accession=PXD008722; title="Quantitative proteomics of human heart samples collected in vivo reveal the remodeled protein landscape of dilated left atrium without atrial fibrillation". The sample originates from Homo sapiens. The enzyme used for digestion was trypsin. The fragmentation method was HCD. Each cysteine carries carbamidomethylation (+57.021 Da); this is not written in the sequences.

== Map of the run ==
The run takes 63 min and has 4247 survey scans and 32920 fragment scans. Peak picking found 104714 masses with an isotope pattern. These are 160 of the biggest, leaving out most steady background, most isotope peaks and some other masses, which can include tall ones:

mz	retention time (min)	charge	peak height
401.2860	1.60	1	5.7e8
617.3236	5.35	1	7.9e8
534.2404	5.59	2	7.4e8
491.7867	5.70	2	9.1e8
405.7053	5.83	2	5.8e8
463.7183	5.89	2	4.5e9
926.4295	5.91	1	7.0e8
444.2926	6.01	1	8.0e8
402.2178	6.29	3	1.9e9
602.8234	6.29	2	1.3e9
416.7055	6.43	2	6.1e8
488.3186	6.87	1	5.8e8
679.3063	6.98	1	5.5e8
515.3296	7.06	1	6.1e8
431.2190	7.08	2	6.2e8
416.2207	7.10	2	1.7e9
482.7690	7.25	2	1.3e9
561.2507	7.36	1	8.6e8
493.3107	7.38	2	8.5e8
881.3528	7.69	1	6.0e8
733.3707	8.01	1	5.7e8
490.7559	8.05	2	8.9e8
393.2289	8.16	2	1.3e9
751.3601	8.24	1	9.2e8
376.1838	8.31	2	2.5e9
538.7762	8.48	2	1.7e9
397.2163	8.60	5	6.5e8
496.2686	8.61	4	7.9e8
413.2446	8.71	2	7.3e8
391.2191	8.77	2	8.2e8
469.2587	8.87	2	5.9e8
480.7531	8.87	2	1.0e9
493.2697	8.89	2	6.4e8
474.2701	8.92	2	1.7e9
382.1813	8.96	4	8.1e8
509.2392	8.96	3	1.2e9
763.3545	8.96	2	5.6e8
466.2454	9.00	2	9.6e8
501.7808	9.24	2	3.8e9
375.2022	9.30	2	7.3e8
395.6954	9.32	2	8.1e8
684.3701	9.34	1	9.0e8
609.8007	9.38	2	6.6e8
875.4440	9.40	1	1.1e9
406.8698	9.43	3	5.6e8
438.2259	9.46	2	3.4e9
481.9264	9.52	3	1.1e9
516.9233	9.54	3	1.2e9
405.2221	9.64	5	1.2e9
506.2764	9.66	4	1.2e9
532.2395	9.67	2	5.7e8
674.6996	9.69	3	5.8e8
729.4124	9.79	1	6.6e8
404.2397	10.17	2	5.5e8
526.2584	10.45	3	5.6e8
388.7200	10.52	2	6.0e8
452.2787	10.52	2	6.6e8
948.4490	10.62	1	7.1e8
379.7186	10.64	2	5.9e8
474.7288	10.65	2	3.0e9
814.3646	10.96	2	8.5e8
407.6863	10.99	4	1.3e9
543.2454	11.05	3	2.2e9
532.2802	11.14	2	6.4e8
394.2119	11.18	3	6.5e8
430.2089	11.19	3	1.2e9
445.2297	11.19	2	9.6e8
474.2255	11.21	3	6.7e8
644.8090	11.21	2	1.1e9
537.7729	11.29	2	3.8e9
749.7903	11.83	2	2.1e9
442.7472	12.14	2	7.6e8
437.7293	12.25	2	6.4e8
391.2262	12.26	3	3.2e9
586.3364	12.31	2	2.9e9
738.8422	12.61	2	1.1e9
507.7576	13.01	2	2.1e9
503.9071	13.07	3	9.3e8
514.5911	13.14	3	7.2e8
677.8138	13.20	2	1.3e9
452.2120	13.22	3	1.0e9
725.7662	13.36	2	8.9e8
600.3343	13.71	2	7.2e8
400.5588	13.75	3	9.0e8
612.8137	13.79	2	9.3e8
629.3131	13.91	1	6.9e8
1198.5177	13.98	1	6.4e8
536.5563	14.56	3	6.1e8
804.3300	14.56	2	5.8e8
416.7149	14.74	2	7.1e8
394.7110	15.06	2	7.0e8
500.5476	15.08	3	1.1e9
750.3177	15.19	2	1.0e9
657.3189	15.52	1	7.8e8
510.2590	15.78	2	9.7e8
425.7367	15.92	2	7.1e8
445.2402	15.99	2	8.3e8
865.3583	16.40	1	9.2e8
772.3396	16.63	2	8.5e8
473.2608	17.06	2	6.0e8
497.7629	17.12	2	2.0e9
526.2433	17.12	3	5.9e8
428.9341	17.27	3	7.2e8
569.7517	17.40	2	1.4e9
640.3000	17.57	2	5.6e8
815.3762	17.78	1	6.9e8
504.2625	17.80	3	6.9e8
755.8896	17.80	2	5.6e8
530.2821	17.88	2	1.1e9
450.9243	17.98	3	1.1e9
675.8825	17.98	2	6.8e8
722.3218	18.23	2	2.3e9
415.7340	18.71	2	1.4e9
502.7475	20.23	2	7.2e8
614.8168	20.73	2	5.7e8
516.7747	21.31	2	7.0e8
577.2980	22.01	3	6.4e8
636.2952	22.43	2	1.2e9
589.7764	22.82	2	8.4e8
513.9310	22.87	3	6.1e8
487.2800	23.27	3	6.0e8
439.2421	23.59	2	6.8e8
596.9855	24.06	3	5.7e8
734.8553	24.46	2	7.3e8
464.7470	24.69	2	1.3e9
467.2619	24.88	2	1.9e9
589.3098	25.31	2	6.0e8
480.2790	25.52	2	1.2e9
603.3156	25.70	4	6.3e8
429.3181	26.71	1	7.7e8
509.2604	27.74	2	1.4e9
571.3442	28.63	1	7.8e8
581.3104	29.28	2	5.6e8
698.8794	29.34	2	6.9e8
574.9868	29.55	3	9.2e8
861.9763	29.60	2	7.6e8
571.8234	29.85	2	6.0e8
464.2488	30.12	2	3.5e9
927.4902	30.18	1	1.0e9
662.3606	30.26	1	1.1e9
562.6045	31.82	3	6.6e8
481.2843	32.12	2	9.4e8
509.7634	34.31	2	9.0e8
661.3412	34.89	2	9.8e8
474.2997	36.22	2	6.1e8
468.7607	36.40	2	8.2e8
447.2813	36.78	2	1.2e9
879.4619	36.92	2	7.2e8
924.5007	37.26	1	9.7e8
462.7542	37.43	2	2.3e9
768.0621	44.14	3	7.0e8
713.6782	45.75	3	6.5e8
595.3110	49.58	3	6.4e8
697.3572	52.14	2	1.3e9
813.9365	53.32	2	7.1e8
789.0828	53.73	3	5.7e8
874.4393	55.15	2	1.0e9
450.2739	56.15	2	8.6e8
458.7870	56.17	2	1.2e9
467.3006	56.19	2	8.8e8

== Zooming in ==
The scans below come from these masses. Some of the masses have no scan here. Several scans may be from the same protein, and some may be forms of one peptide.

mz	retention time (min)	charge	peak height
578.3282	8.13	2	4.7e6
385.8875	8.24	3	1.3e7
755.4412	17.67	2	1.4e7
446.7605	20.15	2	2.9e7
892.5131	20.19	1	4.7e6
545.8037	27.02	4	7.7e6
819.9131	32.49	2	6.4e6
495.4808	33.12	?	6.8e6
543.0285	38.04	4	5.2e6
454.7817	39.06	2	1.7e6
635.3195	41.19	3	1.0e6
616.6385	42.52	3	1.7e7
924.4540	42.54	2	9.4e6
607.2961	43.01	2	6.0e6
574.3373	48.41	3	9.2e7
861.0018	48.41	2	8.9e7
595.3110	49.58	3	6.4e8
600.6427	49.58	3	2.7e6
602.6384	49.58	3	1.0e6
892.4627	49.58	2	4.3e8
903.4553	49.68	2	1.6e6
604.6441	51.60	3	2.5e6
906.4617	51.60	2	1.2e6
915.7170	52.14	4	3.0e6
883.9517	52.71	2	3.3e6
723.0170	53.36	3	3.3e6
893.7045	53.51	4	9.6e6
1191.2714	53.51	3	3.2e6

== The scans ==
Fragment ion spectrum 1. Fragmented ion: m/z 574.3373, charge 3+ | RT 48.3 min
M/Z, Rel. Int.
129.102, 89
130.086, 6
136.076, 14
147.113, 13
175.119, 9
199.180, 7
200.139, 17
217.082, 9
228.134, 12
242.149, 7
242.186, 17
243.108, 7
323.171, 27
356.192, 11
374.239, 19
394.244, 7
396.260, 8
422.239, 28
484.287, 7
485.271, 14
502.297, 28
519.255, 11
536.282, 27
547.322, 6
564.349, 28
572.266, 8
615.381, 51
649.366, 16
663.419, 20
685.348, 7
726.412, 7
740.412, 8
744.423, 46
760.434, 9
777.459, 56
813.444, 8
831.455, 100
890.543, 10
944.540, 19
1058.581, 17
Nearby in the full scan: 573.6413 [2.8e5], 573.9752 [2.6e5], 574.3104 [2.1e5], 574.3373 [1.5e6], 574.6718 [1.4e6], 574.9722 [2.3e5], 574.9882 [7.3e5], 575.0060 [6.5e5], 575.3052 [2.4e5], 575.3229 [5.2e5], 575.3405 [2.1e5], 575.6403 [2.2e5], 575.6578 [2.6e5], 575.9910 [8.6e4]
Ion assignments: 147.113 y1 +K; 374.239 y3 +NI; 502.297 y4 +Q; 615.381 y5 +I; 744.423 y6 +E; 831.455 y7 +S; 944.540 y8 +L; 1058.581 y9 +N; 740.412 y14++; 242.186 b2 +KL; 396.260 b4 +PG; 564.349 b6 +PA; 663.419 b7 +V; 777.459 b8 +N; 890.543 b9 +L; 129.102 y1-H2O; 130.086 y1-NH3; 484.287 y4-H2O; 485.271 y4-NH3; 726.412 y6-H2O; 813.444 y7-H2O; 547.322 b6-NH3; 760.434 b8-NH3; 200.139 int. NL-CO; 217.082 int. SE; 228.134 int. NL; 242.149 int. IQ; 243.108 int. QN; 323.171 int. PGPA; 356.192 int. IQN; 422.239 int. PGPAV; 536.282 int. PGPAVN
Candidate: KLPGPAVNLSEIQNIK
Reliability: confident
Source protein: Small muscular protein (SMPX, Q9UHP9)

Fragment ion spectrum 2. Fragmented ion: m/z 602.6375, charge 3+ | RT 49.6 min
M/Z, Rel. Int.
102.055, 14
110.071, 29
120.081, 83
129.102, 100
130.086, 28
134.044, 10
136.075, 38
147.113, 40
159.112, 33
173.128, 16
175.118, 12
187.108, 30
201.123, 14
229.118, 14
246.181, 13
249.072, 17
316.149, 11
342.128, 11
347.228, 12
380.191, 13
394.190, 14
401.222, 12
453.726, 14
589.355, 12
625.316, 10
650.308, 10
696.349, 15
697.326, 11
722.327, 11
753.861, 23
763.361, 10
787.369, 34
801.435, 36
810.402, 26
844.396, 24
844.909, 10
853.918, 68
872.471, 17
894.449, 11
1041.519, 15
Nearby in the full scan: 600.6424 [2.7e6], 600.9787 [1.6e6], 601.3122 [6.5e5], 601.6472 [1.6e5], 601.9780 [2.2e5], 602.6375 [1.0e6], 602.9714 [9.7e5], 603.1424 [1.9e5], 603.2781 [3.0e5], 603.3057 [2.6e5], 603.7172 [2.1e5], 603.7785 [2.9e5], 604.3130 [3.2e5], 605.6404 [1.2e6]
Ion assignments: 147.113 y1 +K; 246.181 y2 +V; 347.228 y3 +T; 589.355 y5 +EL; 801.435 y7 +PD; 401.222 y7++; 872.471 y8 +A; 753.861 y13++; 810.402 y14++ +L; 853.918 y15++ +S; 187.108 b2 +VS; 650.308 b6; 787.369 b7 +H; 394.190 b7++; 129.102 y1-H2O; 130.086 y1-NH3; 844.909 y15-H2O++; 159.112 a2; 173.128 int. SL-CO; 201.123 int. SL; 342.128 int. PDE; 102.055 imm E; 110.071 imm H; 120.081 imm F
Candidate: VSLDVNHFAPDELTVK with a sodium ion in place of a proton (+21.982 Da); the site is not settled
Reliability: fairly confident
Source protein: Heat shock protein beta-1 (HSPB1, P04792)

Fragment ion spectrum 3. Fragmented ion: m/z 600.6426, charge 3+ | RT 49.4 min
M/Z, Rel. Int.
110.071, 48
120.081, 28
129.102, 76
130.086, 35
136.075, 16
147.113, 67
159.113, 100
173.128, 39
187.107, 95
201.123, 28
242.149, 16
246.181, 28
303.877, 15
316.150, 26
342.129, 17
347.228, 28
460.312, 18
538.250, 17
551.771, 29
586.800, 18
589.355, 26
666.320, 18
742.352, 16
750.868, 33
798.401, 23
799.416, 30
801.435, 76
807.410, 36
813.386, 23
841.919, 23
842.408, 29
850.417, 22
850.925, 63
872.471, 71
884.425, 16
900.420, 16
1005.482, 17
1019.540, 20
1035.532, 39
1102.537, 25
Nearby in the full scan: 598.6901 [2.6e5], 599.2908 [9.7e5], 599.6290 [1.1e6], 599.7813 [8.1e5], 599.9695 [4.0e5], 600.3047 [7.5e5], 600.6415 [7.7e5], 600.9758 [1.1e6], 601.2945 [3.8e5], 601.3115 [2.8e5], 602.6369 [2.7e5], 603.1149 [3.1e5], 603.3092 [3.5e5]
Compared with scan 2, the neutral mass is about 5.98 Da lighter. The peaks in common include scan 2's b2, y1, y2, y3, y5, y7 and y8. Moved by the same mass, divided by the ion's charge: that scan's y13++ to 750.868, y14++ to 807.410, y15++ to 850.925.
Ion assignments: 147.113 y1 +K; 246.181 y2 +V; 347.228 y3 +T; 460.312 y4 +L; 589.355 y5 +E; 801.435 y7 +PD; 872.471 y8 +A; 1019.540 y9 +F; 586.800 y10++ +H(+15.99); 750.868 y13++ +DVN; 807.410 y14++ +L; 850.925 y15++ +S; 187.107 b2 +VS; 129.102 y1-H2O; 130.086 y1-NH3; 742.352 y13-NH3++; 798.401 y14-H2O++; 841.919 y15-H2O++; 842.408 y15-NH3++; 159.113 a2; 173.128 int. SL-CO; 201.123 int. SL; 316.150 int. SLD; 342.129 int. PDE; 110.071 imm H; 120.081 imm F
Candidate: VSLDVNH(+15.99)FAPDELTVK
Reliability: leaning
Source protein: Heat shock protein beta-1 (HSPB1, P04792), if the peptide is right

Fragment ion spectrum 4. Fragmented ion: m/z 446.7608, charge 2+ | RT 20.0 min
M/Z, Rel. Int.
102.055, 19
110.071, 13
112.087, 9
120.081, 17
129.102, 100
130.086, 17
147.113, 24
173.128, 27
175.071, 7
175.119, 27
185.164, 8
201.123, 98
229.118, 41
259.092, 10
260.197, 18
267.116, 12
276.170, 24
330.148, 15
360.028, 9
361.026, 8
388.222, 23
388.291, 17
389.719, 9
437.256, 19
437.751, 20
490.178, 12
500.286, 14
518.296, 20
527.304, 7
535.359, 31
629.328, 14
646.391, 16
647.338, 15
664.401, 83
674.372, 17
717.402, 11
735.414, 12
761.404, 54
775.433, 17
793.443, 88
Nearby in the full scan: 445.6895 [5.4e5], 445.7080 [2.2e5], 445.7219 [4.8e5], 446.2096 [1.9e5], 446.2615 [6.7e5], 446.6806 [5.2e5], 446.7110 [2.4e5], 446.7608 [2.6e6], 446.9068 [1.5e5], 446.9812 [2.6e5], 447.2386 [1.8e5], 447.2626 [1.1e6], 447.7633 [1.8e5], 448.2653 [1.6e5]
Ion assignments: 147.113 y1 +K; 260.197 y2 +L; 388.291 y3 +K; 535.359 y4 +F; 664.401 y5 +E; 793.443 y6 +E; 229.118 b2 +VE; 129.102 y1-H2O; 130.086 y1-NH3; 646.391 y5-H2O; 775.433 y6-H2O; 388.222 y6-H2O++; 201.123 a2; 437.751 precursor-H2O++; 259.092 int. EE; 276.170 int. FK; 518.296 int. EFKL; 102.055 imm E; 120.081 imm F
Candidate: VEEFKLK
Reliability: confident
Source protein: Isocitrate dehydrogenase [NADP], mitochondrial (IDH2, P48735) (or a close relative)

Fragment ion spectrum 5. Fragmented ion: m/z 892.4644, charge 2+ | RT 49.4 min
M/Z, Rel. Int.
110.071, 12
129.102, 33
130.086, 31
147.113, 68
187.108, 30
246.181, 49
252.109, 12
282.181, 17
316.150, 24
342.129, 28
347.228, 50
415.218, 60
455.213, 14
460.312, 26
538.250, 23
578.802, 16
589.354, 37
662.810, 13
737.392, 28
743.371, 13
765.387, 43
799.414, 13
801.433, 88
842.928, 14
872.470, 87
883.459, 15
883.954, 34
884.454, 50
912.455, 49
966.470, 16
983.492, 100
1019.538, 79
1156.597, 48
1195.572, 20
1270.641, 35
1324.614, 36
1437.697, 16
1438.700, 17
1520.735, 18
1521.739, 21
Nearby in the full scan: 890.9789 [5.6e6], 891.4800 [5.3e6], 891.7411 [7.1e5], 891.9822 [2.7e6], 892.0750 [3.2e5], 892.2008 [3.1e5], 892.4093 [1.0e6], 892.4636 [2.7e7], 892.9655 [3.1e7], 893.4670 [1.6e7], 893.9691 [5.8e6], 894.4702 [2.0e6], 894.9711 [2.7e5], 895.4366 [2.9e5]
Compared with scan 2, the neutral mass is about 21.98 Da lighter. Recurring here: that scan's b2, y1, y2, y3, y5, y7 and y8. Moved by the same mass, divided by the ion's charge: scan 2's b7 to 765.387, y14++ to 799.414, y15++ to 842.928.
Ion assignments: 147.113 y1 +K; 246.181 y2 +V; 347.228 y3 +T; 460.312 y4 +L; 589.354 y5 +E; 801.433 y7 +PD; 872.470 y8 +A; 1019.538 y9 +F; 1156.597 y10 +H; 578.802 y10++; 1270.641 y11 +N; 799.414 y14++ +LDV; 842.928 y15++ +S; 187.108 b2 +VS; 415.218 b4 +LD; 765.387 b7 +VNH; 912.455 b8 +F; 983.492 b9 +A; 1195.572 b11 +PD; 1324.614 b12 +E; 662.810 b12++; 1437.697 b13 +L; 129.102 y1-H2O; 130.086 y1-NH3; 282.181 b3-H2O; 966.470 b9-NH3; 1520.735 b14-H2O; 737.392 a7; 884.454 a8; 883.459 precursor-H2O++; 883.954 precursor-NH3++; 252.109 int. NH; 316.150 int. SLD; 342.129 int. PDE; 455.213 int. PDEL; 110.071 imm H; 1438.700 b13 iso1; 1521.739 b14-H2O iso1
Candidate: VSLDVNHFAPDELTVK
Reliability: confident
Source protein: Heat shock protein beta-1 (HSPB1, P04792)

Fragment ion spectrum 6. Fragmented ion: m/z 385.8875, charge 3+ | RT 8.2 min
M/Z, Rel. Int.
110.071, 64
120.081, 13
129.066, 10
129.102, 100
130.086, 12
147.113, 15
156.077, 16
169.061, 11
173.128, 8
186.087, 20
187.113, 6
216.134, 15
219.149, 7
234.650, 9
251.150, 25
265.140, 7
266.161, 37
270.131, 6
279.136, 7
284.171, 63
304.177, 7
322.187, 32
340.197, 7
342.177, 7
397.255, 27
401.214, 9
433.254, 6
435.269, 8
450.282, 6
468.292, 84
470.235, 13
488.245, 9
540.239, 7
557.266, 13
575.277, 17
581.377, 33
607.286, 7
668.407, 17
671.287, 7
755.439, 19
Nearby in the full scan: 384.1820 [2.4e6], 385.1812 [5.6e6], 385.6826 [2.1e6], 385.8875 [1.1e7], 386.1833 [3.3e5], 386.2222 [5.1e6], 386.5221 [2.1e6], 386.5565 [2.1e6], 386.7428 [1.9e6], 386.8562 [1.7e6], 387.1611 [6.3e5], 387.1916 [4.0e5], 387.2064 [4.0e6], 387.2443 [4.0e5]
Ion assignments: 147.113 y1 +K; 284.171 y2 +H; 397.255 y3 +L; 468.292 y4 +A; 234.650 y4++; 581.377 y5 +L; 668.407 y6 +S; 755.439 y7 +S; 216.134 b2 +SK; 401.214 b4 +GQ; 488.245 b5 +S; 575.277 b6 +S; 129.102 y1-H2O; 130.086 y1-NH3; 266.161 y2-H2O; 450.282 y4-H2O; 470.235 b5-H2O; 557.266 b6-H2O; 279.136 b6-H2O++; 186.087 int. GQ; 251.150 int. LH; 322.187 int. ALH; 435.269 int. LALH; 110.071 imm H
Candidate: SKGQSSLALHK
Reliability: confident
Source protein: Ras-related protein Ral-B (RALB, P11234)

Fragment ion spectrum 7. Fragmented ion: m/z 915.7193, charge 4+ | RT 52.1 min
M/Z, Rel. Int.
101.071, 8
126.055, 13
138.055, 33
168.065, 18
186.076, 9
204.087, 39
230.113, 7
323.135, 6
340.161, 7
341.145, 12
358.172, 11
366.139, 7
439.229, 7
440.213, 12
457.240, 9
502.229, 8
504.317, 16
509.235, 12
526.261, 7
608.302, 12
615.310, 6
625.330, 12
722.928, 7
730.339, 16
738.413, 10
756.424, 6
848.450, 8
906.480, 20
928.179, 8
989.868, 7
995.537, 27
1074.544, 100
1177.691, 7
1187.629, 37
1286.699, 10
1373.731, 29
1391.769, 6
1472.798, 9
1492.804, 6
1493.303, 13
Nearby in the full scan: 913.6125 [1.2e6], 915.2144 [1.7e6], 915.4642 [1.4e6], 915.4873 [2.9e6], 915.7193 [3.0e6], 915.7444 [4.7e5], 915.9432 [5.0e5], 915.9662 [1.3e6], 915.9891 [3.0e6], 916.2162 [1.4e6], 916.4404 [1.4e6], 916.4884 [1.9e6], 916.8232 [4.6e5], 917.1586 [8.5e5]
Ion assignments: no assignments
Candidate: not identified

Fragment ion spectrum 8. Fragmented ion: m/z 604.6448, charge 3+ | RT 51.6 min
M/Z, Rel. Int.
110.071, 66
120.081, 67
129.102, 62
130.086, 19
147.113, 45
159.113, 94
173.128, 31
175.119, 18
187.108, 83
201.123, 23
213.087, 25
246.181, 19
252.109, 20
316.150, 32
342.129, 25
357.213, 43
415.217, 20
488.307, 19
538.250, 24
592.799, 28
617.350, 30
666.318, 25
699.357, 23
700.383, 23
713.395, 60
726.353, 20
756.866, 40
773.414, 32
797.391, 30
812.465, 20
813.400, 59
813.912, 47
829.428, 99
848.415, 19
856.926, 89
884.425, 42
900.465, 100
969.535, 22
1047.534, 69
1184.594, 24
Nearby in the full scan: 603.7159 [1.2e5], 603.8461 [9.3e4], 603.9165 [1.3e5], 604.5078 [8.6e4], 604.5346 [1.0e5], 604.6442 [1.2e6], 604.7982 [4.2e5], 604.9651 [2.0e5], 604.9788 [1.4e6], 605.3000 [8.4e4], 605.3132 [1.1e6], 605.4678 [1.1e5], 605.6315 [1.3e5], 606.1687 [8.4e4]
Relative to scan 5, this peptide measures about 28.00 Da heavier. Recurring here: scan 5's b2, b4, y1 and y2. Moved by the same mass: scan 5's y4 to 488.307, y5 to 617.350, y7 to 829.428, y8 to 900.465, y9 to 1047.534.
Ion assignments: 147.113 y1 +K; 246.181 y2 +V; 488.307 y4 +LT(+27.99); 617.350 y5 +E; 829.428 y7 +PD; 900.465 y8 +A; 1047.534 y9 +F; 1184.594 y10 +H; 592.799 y10++; 699.357 y12++ +VN; 756.866 y13++ +D; 856.926 y15++ +SL; 187.108 b2 +VS; 415.217 b4 +LD; 129.102 y1-H2O; 130.086 y1-NH3; 357.213 y3-H2O; 848.415 y15-NH3++; 159.113 a2; 173.128 int. SL-CO; 201.123 int. SL; 213.087 int. PD; 252.109 int. NH; 316.150 int. SLD; 342.129 int. PDE; 110.071 imm H; 120.081 imm F
Candidate: VSLDVNHFAPDELT(+27.99)VK
Reliability: fairly confident
Source protein: Heat shock protein beta-1 (HSPB1, P04792)

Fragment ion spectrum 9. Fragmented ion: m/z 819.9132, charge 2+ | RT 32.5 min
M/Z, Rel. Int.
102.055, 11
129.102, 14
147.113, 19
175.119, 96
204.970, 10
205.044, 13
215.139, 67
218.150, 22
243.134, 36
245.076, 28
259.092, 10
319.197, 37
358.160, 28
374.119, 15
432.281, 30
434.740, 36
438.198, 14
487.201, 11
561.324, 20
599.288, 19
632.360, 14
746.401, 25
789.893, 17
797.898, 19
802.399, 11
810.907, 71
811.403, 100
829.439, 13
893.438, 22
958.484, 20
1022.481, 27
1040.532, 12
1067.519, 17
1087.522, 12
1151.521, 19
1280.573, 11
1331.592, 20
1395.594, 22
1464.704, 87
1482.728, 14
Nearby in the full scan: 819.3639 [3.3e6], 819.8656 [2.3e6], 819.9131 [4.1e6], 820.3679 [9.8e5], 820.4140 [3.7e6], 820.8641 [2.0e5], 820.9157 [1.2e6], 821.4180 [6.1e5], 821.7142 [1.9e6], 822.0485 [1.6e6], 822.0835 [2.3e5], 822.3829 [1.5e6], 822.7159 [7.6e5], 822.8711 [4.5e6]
Ion assignments: 175.119 y1 +R; 599.288 y5; 434.740 y7++ +IR; 1040.532 b10; 1464.704 b14; 1067.519 y9-NH3; 438.198 b5-H2O; 810.907 precursor-H2O++; 811.403 precursor-NH3++; 102.055 imm E
Candidate: (-17.03)-QLSSGVSEIRHTADR
Reliability: tentative
Source protein: Heat shock protein beta-1 (HSPB1, P04792), if the peptide is right
Looks chimeric with: LEDEEEM(+15.99)NAELTAK, charge 2, m/z 819.36; its peaks: 147.113 y1; 218.150 y2; 243.134 b2; 319.197 y3; 358.160 b3; 432.281 y4; 487.201 b4; 561.324 y5; 632.360 y6; 746.401 y7; 893.438 y8; 1022.481 y9; 1151.521 y10; 1280.573 y11; 1395.594 y12

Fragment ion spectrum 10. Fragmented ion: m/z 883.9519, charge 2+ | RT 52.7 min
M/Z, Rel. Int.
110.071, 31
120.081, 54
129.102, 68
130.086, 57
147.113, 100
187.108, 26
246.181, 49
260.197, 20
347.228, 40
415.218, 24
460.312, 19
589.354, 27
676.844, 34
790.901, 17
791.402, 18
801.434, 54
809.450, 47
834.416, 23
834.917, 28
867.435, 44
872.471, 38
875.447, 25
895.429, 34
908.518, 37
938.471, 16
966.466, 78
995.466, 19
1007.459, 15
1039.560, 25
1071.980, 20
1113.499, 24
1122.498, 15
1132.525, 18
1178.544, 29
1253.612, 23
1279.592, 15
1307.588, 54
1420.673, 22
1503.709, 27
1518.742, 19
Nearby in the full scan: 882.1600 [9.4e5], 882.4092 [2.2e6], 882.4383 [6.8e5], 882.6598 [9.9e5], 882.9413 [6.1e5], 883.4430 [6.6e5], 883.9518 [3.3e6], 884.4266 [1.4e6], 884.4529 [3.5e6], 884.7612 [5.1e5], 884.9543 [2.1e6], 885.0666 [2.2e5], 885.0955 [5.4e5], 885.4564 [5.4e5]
Compared with scan 5, this peptide measures about 17.02 Da lighter. Shared peaks include that scan's b4, y1, y2, y3, y4, y5, y7 and y8. Shifted by that mass: that scan's b8 to 895.429, b9 to 966.466, b11 to 1178.544, b12 to 1307.588, b13 to 1420.673.
Ion assignments: 147.113 y1 +K; 246.181 y2 +V; 347.228 y3 +T; 460.312 y4 +L; 589.354 y5 +E; 801.434 y7 +PD; 872.471 y8 +A; 1253.612 y11 +N(-17.03)HF; 676.844 y12++ +V; 790.901 y14++ +LD; 834.416 y15++ +S; 187.108 b2 +VS; 415.218 b4 +LD; 895.429 b8; 966.466 b9 +A; 1178.544 b11 +PD; 1307.588 b12 +E; 1420.673 b13 +L; 129.102 y1-H2O; 130.086 y1-NH3; 1503.709 b14-H2O; 867.435 a8; 938.471 a9; 1279.592 a12; 110.071 imm H; 120.081 imm F; 791.402 y14++ iso1; 834.917 y15++ iso1
Candidate: VSLDVN(-17.03)HFAPDELTVK
Reliability: leaning
Source protein: Heat shock protein beta-1 (HSPB1, P04792), if the peptide is right

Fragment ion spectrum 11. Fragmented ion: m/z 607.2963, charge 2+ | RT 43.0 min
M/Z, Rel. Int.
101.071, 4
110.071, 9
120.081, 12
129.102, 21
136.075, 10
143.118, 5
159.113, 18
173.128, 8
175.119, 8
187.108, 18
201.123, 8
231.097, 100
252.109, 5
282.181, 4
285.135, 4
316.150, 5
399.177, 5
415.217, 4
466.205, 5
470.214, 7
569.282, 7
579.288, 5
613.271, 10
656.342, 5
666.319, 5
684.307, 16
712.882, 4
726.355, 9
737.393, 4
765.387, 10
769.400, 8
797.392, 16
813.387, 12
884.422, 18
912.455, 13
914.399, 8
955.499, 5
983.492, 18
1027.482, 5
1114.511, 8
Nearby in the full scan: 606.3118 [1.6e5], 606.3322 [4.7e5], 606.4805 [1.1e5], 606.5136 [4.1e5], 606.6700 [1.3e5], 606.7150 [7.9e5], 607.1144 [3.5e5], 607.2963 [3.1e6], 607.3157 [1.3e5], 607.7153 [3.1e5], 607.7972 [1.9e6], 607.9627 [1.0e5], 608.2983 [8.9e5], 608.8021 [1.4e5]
Compared with scan 5, this peptide measures about 570.34 Da lighter. Shared peaks include scan 5's b2, b4, b7, b8 and b9. Moved by the same mass: scan 5's y7 to 231.097 (y2 here).
Ion assignments: 231.097 y2 +PD; 914.399 y8; 1027.482 y9 +L; 1114.511 y10 +S; 187.108 b2 +VS; 415.217 b4 +LD; 765.387 b7 +VNH; 912.455 b8 +F; 983.492 b9 +A; 282.181 b3-H2O; 159.113 a2; 737.393 a7; 955.499 a9; 173.128 int. SL-CO; 201.123 int. SL; 252.109 int. NH; 285.135 int. HF; 316.150 int. SLD; 399.177 int. NHF; 466.205 int. DVNH; 470.214 int. NHFA; 110.071 imm H; 120.081 imm F
Candidate: VSLDVNHFAPD
Reliability: confident
Source protein: Heat shock protein beta-1 (HSPB1, P04792)

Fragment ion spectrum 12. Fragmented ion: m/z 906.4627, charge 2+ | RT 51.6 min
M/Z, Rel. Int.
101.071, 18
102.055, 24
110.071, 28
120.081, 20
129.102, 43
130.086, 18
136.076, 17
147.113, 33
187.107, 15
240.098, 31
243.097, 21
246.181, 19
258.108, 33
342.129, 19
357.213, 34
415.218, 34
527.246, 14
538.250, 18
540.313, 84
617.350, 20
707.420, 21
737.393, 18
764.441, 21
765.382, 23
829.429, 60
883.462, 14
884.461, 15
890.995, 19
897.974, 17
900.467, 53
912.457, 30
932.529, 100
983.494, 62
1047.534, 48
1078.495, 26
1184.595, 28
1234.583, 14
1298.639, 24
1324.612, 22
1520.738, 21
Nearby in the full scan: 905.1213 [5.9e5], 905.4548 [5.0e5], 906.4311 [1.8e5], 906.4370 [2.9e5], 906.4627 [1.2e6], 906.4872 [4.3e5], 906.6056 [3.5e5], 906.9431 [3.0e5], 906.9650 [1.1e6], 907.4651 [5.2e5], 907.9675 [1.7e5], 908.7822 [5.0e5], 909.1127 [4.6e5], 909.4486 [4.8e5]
The same neutral mass as scan 8, at another charge and at about the same time. Shared peaks include scan 8's b4, y1, y2, y5, y7, y8, y9 and y10.
Ion assignments: 147.113 y1 +K; 246.181 y2 +V; 617.350 y5 +ELT(+27.99); 829.429 y7 +PD; 900.467 y8 +A; 1047.534 y9 +F; 1184.595 y10 +H; 1298.639 y11 +N; 187.107 b2 +VS; 415.218 b4 +LD; 765.382 b7 +VNH; 912.457 b8 +F; 983.494 b9 +A; 1324.612 b12 +PDE; 129.102 y1-H2O; 130.086 y1-NH3; 357.213 y3-H2O; 737.393 a7; 884.461 a8; 342.129 int. PDE; 102.055 imm E; 110.071 imm H; 120.081 imm F
Candidate: VSLDVNHFAPDELT(+27.99)VK
Reliability: fairly confident
Source protein: Heat shock protein beta-1 (HSPB1, P04792)

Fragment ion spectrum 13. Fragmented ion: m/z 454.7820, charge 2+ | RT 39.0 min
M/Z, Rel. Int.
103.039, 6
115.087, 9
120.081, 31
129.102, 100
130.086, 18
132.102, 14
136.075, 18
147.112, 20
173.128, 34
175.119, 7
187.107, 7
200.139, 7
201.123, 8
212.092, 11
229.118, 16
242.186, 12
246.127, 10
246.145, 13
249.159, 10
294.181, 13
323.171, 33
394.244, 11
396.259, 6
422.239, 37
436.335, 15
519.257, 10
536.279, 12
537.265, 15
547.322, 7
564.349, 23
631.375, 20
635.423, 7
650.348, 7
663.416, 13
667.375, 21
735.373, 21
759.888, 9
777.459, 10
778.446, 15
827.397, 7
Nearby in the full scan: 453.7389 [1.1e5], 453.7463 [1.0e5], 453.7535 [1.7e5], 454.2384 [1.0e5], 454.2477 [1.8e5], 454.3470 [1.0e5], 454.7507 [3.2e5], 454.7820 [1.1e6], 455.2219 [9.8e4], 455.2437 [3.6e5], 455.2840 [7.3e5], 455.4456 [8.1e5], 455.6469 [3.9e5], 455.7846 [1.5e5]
Compared with scan 1, the neutral mass is about 812.44 Da lighter. Recurring here: that scan's b2, b4, b6, b7 and b8. Moved by the same mass: that scan's y8 to 132.102 (y1 here), y9 to 246.145 (y2 here).
Ion assignments: 132.102 y1 +L; 246.145 y2 +N; 667.375 y7; 242.186 b2 +KL; 396.259 b4 +PG; 564.349 b6 +PA; 663.416 b7 +V; 777.459 b8 +N; 229.118 y2-NH3; 650.348 y7-NH3; 547.322 b6-NH3; 635.423 a7; 323.171 int. PGPA; 422.239 int. PGPAV; 536.279 int. PGPAVN
Candidate: KLPGPAVNL
Reliability: confident
Source protein: Small muscular protein (SMPX, Q9UHP9)

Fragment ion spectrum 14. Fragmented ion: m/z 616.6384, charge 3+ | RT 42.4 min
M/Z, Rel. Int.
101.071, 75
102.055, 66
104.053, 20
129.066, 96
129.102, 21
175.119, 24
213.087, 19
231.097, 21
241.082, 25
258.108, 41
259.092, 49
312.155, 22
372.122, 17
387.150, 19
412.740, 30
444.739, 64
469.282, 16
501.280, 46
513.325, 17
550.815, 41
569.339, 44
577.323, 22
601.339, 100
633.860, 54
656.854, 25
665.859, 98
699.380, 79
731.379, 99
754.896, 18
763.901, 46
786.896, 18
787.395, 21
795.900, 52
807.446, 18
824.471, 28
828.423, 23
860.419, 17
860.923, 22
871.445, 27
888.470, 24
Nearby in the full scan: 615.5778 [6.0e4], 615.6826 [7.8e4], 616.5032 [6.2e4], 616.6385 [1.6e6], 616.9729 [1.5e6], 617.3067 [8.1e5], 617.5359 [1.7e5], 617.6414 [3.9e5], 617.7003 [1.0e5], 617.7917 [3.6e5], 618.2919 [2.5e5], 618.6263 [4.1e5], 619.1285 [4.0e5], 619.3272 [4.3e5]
Ion assignments: 175.119 y1 +R; 577.323 y4 +VM(+15.99)R; 888.470 y7 +PVD; 444.739 y7++; 501.280 y8++ +I; 550.815 y9++ +V; 601.339 y10++ +T; 665.859 y11++ +E; 731.379 y12++ +M; 795.900 y13++ +E; 860.419 y14++ +E; 129.066 b2 +GA; 258.108 b3 +E; 387.150 b4 +E; 513.325 y4-CH4SO; 824.471 y7-CH4SO; 871.445 y7-NH3; 412.740 y7-CH4SO++; 469.282 y8-CH4SO++; 569.339 y10-CH4SO++; 633.860 y11-CH4SO++; 656.854 y11-H2O++; 699.380 y12-CH4SO++; 763.901 y13-CH4SO++; 786.896 y13-H2O++; 787.395 y13-NH3++; 828.423 y14-CH4SO++; 101.071 a2; 213.087 int. ET-H2O; 231.097 int. ET; 241.082 int. EE-H2O; 259.092 int. EE; 312.155 int. PVD; 102.055 imm E; 104.053 imm M; 860.923 y14++ iso1
Candidate: GAEEMETVIPVDVM(+15.99)RR
Reliability: confident
Source protein: Parkinson disease protein 7 (PARK7, Q99497)

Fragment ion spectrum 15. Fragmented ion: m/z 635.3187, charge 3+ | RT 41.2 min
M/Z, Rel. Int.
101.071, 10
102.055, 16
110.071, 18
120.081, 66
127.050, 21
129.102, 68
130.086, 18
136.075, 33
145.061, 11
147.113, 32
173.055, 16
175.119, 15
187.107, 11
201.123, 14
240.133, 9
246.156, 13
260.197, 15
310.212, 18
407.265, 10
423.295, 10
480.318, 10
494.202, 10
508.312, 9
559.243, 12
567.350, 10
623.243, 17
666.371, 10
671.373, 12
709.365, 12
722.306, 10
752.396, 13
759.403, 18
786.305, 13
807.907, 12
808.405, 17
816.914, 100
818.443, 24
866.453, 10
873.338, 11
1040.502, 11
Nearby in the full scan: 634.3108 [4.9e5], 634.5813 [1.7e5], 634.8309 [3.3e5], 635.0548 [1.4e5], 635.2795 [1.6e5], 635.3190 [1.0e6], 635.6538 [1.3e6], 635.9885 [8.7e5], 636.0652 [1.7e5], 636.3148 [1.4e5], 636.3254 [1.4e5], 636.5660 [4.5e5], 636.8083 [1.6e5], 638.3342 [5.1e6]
Ion assignments: 147.113 y1 +K; 260.197 y2 +L; 407.265 y3 +F; 508.312 y4 +T; 671.373 y5 +Y; 818.443 y6 +F; 666.371 y10++; 759.403 y12++ +GE; 816.914 y13++ +N(+0.98); 866.453 y14++ +V; 173.055 b2 +GD; 129.102 y1-H2O; 130.086 y1-NH3; 807.907 y13-H2O++; 808.405 y13-NH3++; 145.061 a2; 101.071 imm Q; 102.055 imm E; 120.081 imm F; 136.075 imm Y
Candidate: GDVN(+0.98)GEKEQKFYTFLK
Reliability: fairly confident
Source protein: Glutathione peroxidase 3 (GPX3, P22352)

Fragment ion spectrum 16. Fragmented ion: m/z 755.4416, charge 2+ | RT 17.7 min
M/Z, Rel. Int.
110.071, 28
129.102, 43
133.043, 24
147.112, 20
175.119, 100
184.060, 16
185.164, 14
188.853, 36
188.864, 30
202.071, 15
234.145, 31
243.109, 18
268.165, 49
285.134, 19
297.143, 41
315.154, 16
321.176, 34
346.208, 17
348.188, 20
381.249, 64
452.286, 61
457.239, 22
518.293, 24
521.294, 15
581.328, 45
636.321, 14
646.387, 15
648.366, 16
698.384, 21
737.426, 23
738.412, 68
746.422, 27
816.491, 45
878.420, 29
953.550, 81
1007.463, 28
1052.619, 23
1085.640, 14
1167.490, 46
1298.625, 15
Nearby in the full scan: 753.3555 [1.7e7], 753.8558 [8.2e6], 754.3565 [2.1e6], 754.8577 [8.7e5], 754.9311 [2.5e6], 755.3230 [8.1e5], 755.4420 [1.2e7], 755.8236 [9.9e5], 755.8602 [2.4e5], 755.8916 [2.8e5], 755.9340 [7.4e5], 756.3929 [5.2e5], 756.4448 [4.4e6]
Ion assignments: 147.112 y1 +K; 234.145 y2 +S; 348.188 y3 +N; 518.293 y5 +GL; 646.387 y6 +K; 816.491 y8 +GL; 953.550 y9 +H; 1052.619 y10 +V; 698.384 y13++ +TNQ; 457.239 b4; 129.102 y1-H2O; 746.422 precursor-NH3++; 110.071 imm H
Candidate: ITNQVHGLKGLNSK via the M+1 peak
Reliability: fairly confident
Source protein: 26S proteasome non-ATPase regulatory subunit 7 (PSMD7, P51665)

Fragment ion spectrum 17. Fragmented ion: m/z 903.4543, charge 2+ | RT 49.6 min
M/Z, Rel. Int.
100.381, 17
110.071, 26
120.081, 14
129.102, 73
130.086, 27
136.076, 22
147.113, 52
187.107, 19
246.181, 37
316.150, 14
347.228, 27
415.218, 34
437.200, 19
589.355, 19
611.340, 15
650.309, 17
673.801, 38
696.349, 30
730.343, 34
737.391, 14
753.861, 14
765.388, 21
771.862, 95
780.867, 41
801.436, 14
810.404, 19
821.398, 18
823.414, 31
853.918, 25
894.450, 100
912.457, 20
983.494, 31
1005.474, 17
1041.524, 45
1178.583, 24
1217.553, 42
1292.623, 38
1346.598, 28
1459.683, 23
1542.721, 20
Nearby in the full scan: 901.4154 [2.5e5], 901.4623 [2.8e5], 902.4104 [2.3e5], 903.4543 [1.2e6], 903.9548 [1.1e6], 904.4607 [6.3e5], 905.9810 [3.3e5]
Same neutral mass as scan 2, in a different charge state and at about the same time. A modification may sit on another residue here, which would move the fragments between the two sites. The peaks in common include scan 2's b2, y1, y2, y3, y5, y13++, y14++ and y15++.
Ion assignments: 147.113 y1 +K; 246.181 y2 +V; 347.228 y3 +T; 589.355 y5 +EL; 823.414 y7 +PD(+21.98); 894.450 y8 +A; 1041.524 y9 +F; 1178.583 y10 +H; 1292.623 y11 +N; 696.349 y12++ +V; 753.861 y13++ +D; 810.404 y14++ +L; 853.918 y15++ +S; 187.107 b2 +VS; 415.218 b4 +LD; 765.388 b7 +VNH; 912.457 b8 +F; 983.494 b9 +A; 1217.553 b11 +PD(+21.98); 1346.598 b12 +E; 673.801 b12++; 1459.683 b13 +L; 730.343 b13++; 780.867 b14++ +T; 129.102 y1-H2O; 130.086 y1-NH3; 1542.721 b14-H2O; 771.862 b14-H2O++; 821.398 b15-H2O++; 737.391 a7; 316.150 int. SLD; 110.071 imm H; 120.081 imm F
Candidate: VSLDVNHFAPDELTVK plus a sodium ion in place of a proton (+21.982 Da), site not determined
Reliability: fairly confident
Source protein: Heat shock protein beta-1 (HSPB1, P04792)

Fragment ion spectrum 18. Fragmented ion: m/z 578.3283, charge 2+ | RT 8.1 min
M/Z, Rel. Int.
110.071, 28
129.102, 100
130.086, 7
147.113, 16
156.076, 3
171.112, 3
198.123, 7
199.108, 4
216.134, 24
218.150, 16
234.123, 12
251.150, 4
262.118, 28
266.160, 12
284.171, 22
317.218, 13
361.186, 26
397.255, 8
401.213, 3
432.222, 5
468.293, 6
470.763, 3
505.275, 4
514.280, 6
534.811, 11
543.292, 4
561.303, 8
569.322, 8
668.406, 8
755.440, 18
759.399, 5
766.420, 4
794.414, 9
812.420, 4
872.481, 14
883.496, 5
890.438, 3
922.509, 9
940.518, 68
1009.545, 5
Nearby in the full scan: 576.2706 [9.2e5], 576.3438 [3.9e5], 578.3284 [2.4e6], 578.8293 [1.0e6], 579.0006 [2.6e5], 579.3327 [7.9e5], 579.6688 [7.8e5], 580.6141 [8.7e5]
The same neutral mass as scan 6, at another charge and at about the same time. Shared peaks include scan 6's b2, b4, y1, y2, y3, y4, y6 and y7.
Ion assignments: 147.113 y1 +K; 284.171 y2 +H; 397.255 y3 +L; 468.293 y4 +A; 668.406 y6 +SL; 755.440 y7 +S; 883.496 y8 +Q; 940.518 y9 +G; 470.763 y9++; 534.811 y10++ +K; 216.134 b2 +SK; 401.213 b4 +GQ; 759.399 b8; 872.481 b9 +L; 1009.545 b10 +H; 505.275 b10++; 129.102 y1-H2O; 130.086 y1-NH3; 266.160 y2-H2O; 922.509 y9-H2O; 198.123 b2-H2O; 199.108 b2-NH3; 569.322 precursor-H2O++; 251.150 int. LH; 110.071 imm H
Candidate: SKGQSSLALHK
Reliability: confident
Source protein: Ras-related protein Ral-B (RALB, P11234)

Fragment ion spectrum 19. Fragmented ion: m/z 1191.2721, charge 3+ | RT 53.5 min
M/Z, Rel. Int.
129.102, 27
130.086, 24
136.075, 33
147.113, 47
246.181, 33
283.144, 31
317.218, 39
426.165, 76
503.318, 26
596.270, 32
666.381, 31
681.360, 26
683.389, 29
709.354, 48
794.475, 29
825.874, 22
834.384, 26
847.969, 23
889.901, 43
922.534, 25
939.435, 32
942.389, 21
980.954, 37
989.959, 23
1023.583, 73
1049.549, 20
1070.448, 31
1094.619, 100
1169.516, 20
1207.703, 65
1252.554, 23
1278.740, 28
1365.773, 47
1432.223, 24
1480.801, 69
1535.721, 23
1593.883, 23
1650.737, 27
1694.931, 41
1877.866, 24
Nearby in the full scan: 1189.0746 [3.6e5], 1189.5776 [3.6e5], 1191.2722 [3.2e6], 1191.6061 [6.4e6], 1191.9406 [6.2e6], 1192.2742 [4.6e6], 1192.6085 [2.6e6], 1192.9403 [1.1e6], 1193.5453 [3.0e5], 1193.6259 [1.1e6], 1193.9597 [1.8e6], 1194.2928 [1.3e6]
Ion assignments: 147.113 y1 +K; 246.181 y2 +V; 317.218 y3 +A; 503.318 y5 +SV; 666.381 y6 +Y; 794.475 y7 +K; 922.534 y8 +Q; 1023.583 y9 +T; 1094.619 y10 +A; 1207.703 y11 +L; 1278.740 y12 +A; 1365.773 y13 +S; 683.389 y13++; 1480.801 y14 +D; 1593.883 y15 +I; 1694.931 y16 +T; 847.969 y16++; 1432.223 y26++; 1049.549 y29+++ +LGL; 426.165 b3 +YFD; 596.270 b5 +LG; 709.354 b6 +L; 1535.721 b13; 1650.737 b14 +D; 825.874 b14++; 889.901 b15++ +Q; 1877.866 b16 +V; 939.435 b16++; 989.959 b17++ +T; 129.102 y1-H2O; 130.086 y1-NH3; 980.954 b17-H2O++; 283.144 a2; 681.360 a6; 136.075 imm Y
Candidate: YFDLGLPNRDQTDDQVTIDSALATQKYSVAVK
Reliability: confident
Source protein: Isocitrate dehydrogenase [NADP], mitochondrial (IDH2, P48735)

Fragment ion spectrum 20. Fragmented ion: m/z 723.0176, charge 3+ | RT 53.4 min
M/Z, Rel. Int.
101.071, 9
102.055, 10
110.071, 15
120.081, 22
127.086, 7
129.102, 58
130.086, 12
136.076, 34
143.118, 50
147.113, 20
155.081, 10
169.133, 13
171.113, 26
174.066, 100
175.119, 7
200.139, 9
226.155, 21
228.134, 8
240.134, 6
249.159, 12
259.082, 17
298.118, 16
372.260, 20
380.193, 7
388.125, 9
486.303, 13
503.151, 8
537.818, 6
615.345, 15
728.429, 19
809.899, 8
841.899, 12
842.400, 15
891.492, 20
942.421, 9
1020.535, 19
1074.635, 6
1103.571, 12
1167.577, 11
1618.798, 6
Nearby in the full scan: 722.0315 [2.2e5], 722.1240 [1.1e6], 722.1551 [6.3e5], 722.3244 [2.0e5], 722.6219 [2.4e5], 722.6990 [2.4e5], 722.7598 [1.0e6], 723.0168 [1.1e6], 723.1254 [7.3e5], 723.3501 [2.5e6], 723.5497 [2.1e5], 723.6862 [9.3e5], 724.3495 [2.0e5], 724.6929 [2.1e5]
Ion assignments: no assignments
Candidate: none found

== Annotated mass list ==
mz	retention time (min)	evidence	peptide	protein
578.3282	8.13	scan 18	SKGQSSLALHK	RALB
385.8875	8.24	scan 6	SKGQSSLALHK	RALB
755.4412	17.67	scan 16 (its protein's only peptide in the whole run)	ITNQVHGLKGLNSK via the M+1 peak	PSMD7 (rests on one peptide)
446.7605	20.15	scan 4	VEEFKLK	IDH2 (or a close relative)
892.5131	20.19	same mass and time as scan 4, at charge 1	VEEFKLK	IDH2 (or a close relative)
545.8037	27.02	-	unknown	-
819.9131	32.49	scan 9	(-17.03)-QLSSGVSEIRHTADR (uncertain)	HSPB1, if the peptide is right
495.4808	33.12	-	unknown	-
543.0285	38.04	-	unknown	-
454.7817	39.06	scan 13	KLPGPAVNL	SMPX
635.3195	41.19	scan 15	GDVN(+0.98)GEKEQKFYTFLK	GPX3
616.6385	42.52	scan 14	GAEEMETVIPVDVM(+15.99)RR	PARK7
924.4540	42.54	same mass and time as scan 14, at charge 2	GAEEMETVIPVDVM(+15.99)RR	PARK7
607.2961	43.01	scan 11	VSLDVNHFAPD	HSPB1
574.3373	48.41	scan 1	KLPGPAVNLSEIQNIK	SMPX
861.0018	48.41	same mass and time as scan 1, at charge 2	KLPGPAVNLSEIQNIK	SMPX
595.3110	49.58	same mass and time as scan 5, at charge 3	VSLDVNHFAPDELTVK	HSPB1
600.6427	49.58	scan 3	VSLDVNH(+15.99)FAPDELTVK (uncertain)	HSPB1, if the peptide is right
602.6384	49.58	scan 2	VSLDVNHFAPDELTVK, carrying a sodium ion in place of a proton (+21.982 Da) at an undetermined site	HSPB1
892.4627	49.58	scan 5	VSLDVNHFAPDELTVK	HSPB1
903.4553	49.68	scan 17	VSLDVNHFAPDELTVK and a sodium ion in place of a proton (+21.982 Da), position not fixed by the fragments	HSPB1
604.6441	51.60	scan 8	VSLDVNHFAPDELT(+27.99)VK	HSPB1
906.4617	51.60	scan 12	VSLDVNHFAPDELT(+27.99)VK	HSPB1
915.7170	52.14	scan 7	unknown	-
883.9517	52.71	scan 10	VSLDVN(-17.03)HFAPDELTVK (uncertain)	HSPB1, if the peptide is right
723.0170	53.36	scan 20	unknown	-
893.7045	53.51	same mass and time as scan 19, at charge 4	YFDLGLPNRDQTDDQVTIDSALATQKYSVAVK	IDH2
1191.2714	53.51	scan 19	YFDLGLPNRDQTDDQVTIDSALATQKYSVAVK	IDH2

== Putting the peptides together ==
- Scans 1 and 13: 2 peptides of Small muscular protein (SMPX, Q9UHP9). These scans cover residues 62-77 of its 88 residues.
- Scans 2, 5, 8, 11, 12 and 17: 2 peptides of Heat shock protein beta-1 (HSPB1, P04792). These scans cover residues 97-112 of its 205 residues. Scans 3, 9 and 10 may belong here too.
- Scans 4 and 19: 2 peptides of Isocitrate dehydrogenase [NADP], mitochondrial (IDH2, P48735). These scans cover residues 81-112 and 123-129 of its 452 residues. 1 of the peptides could also come from a close relative.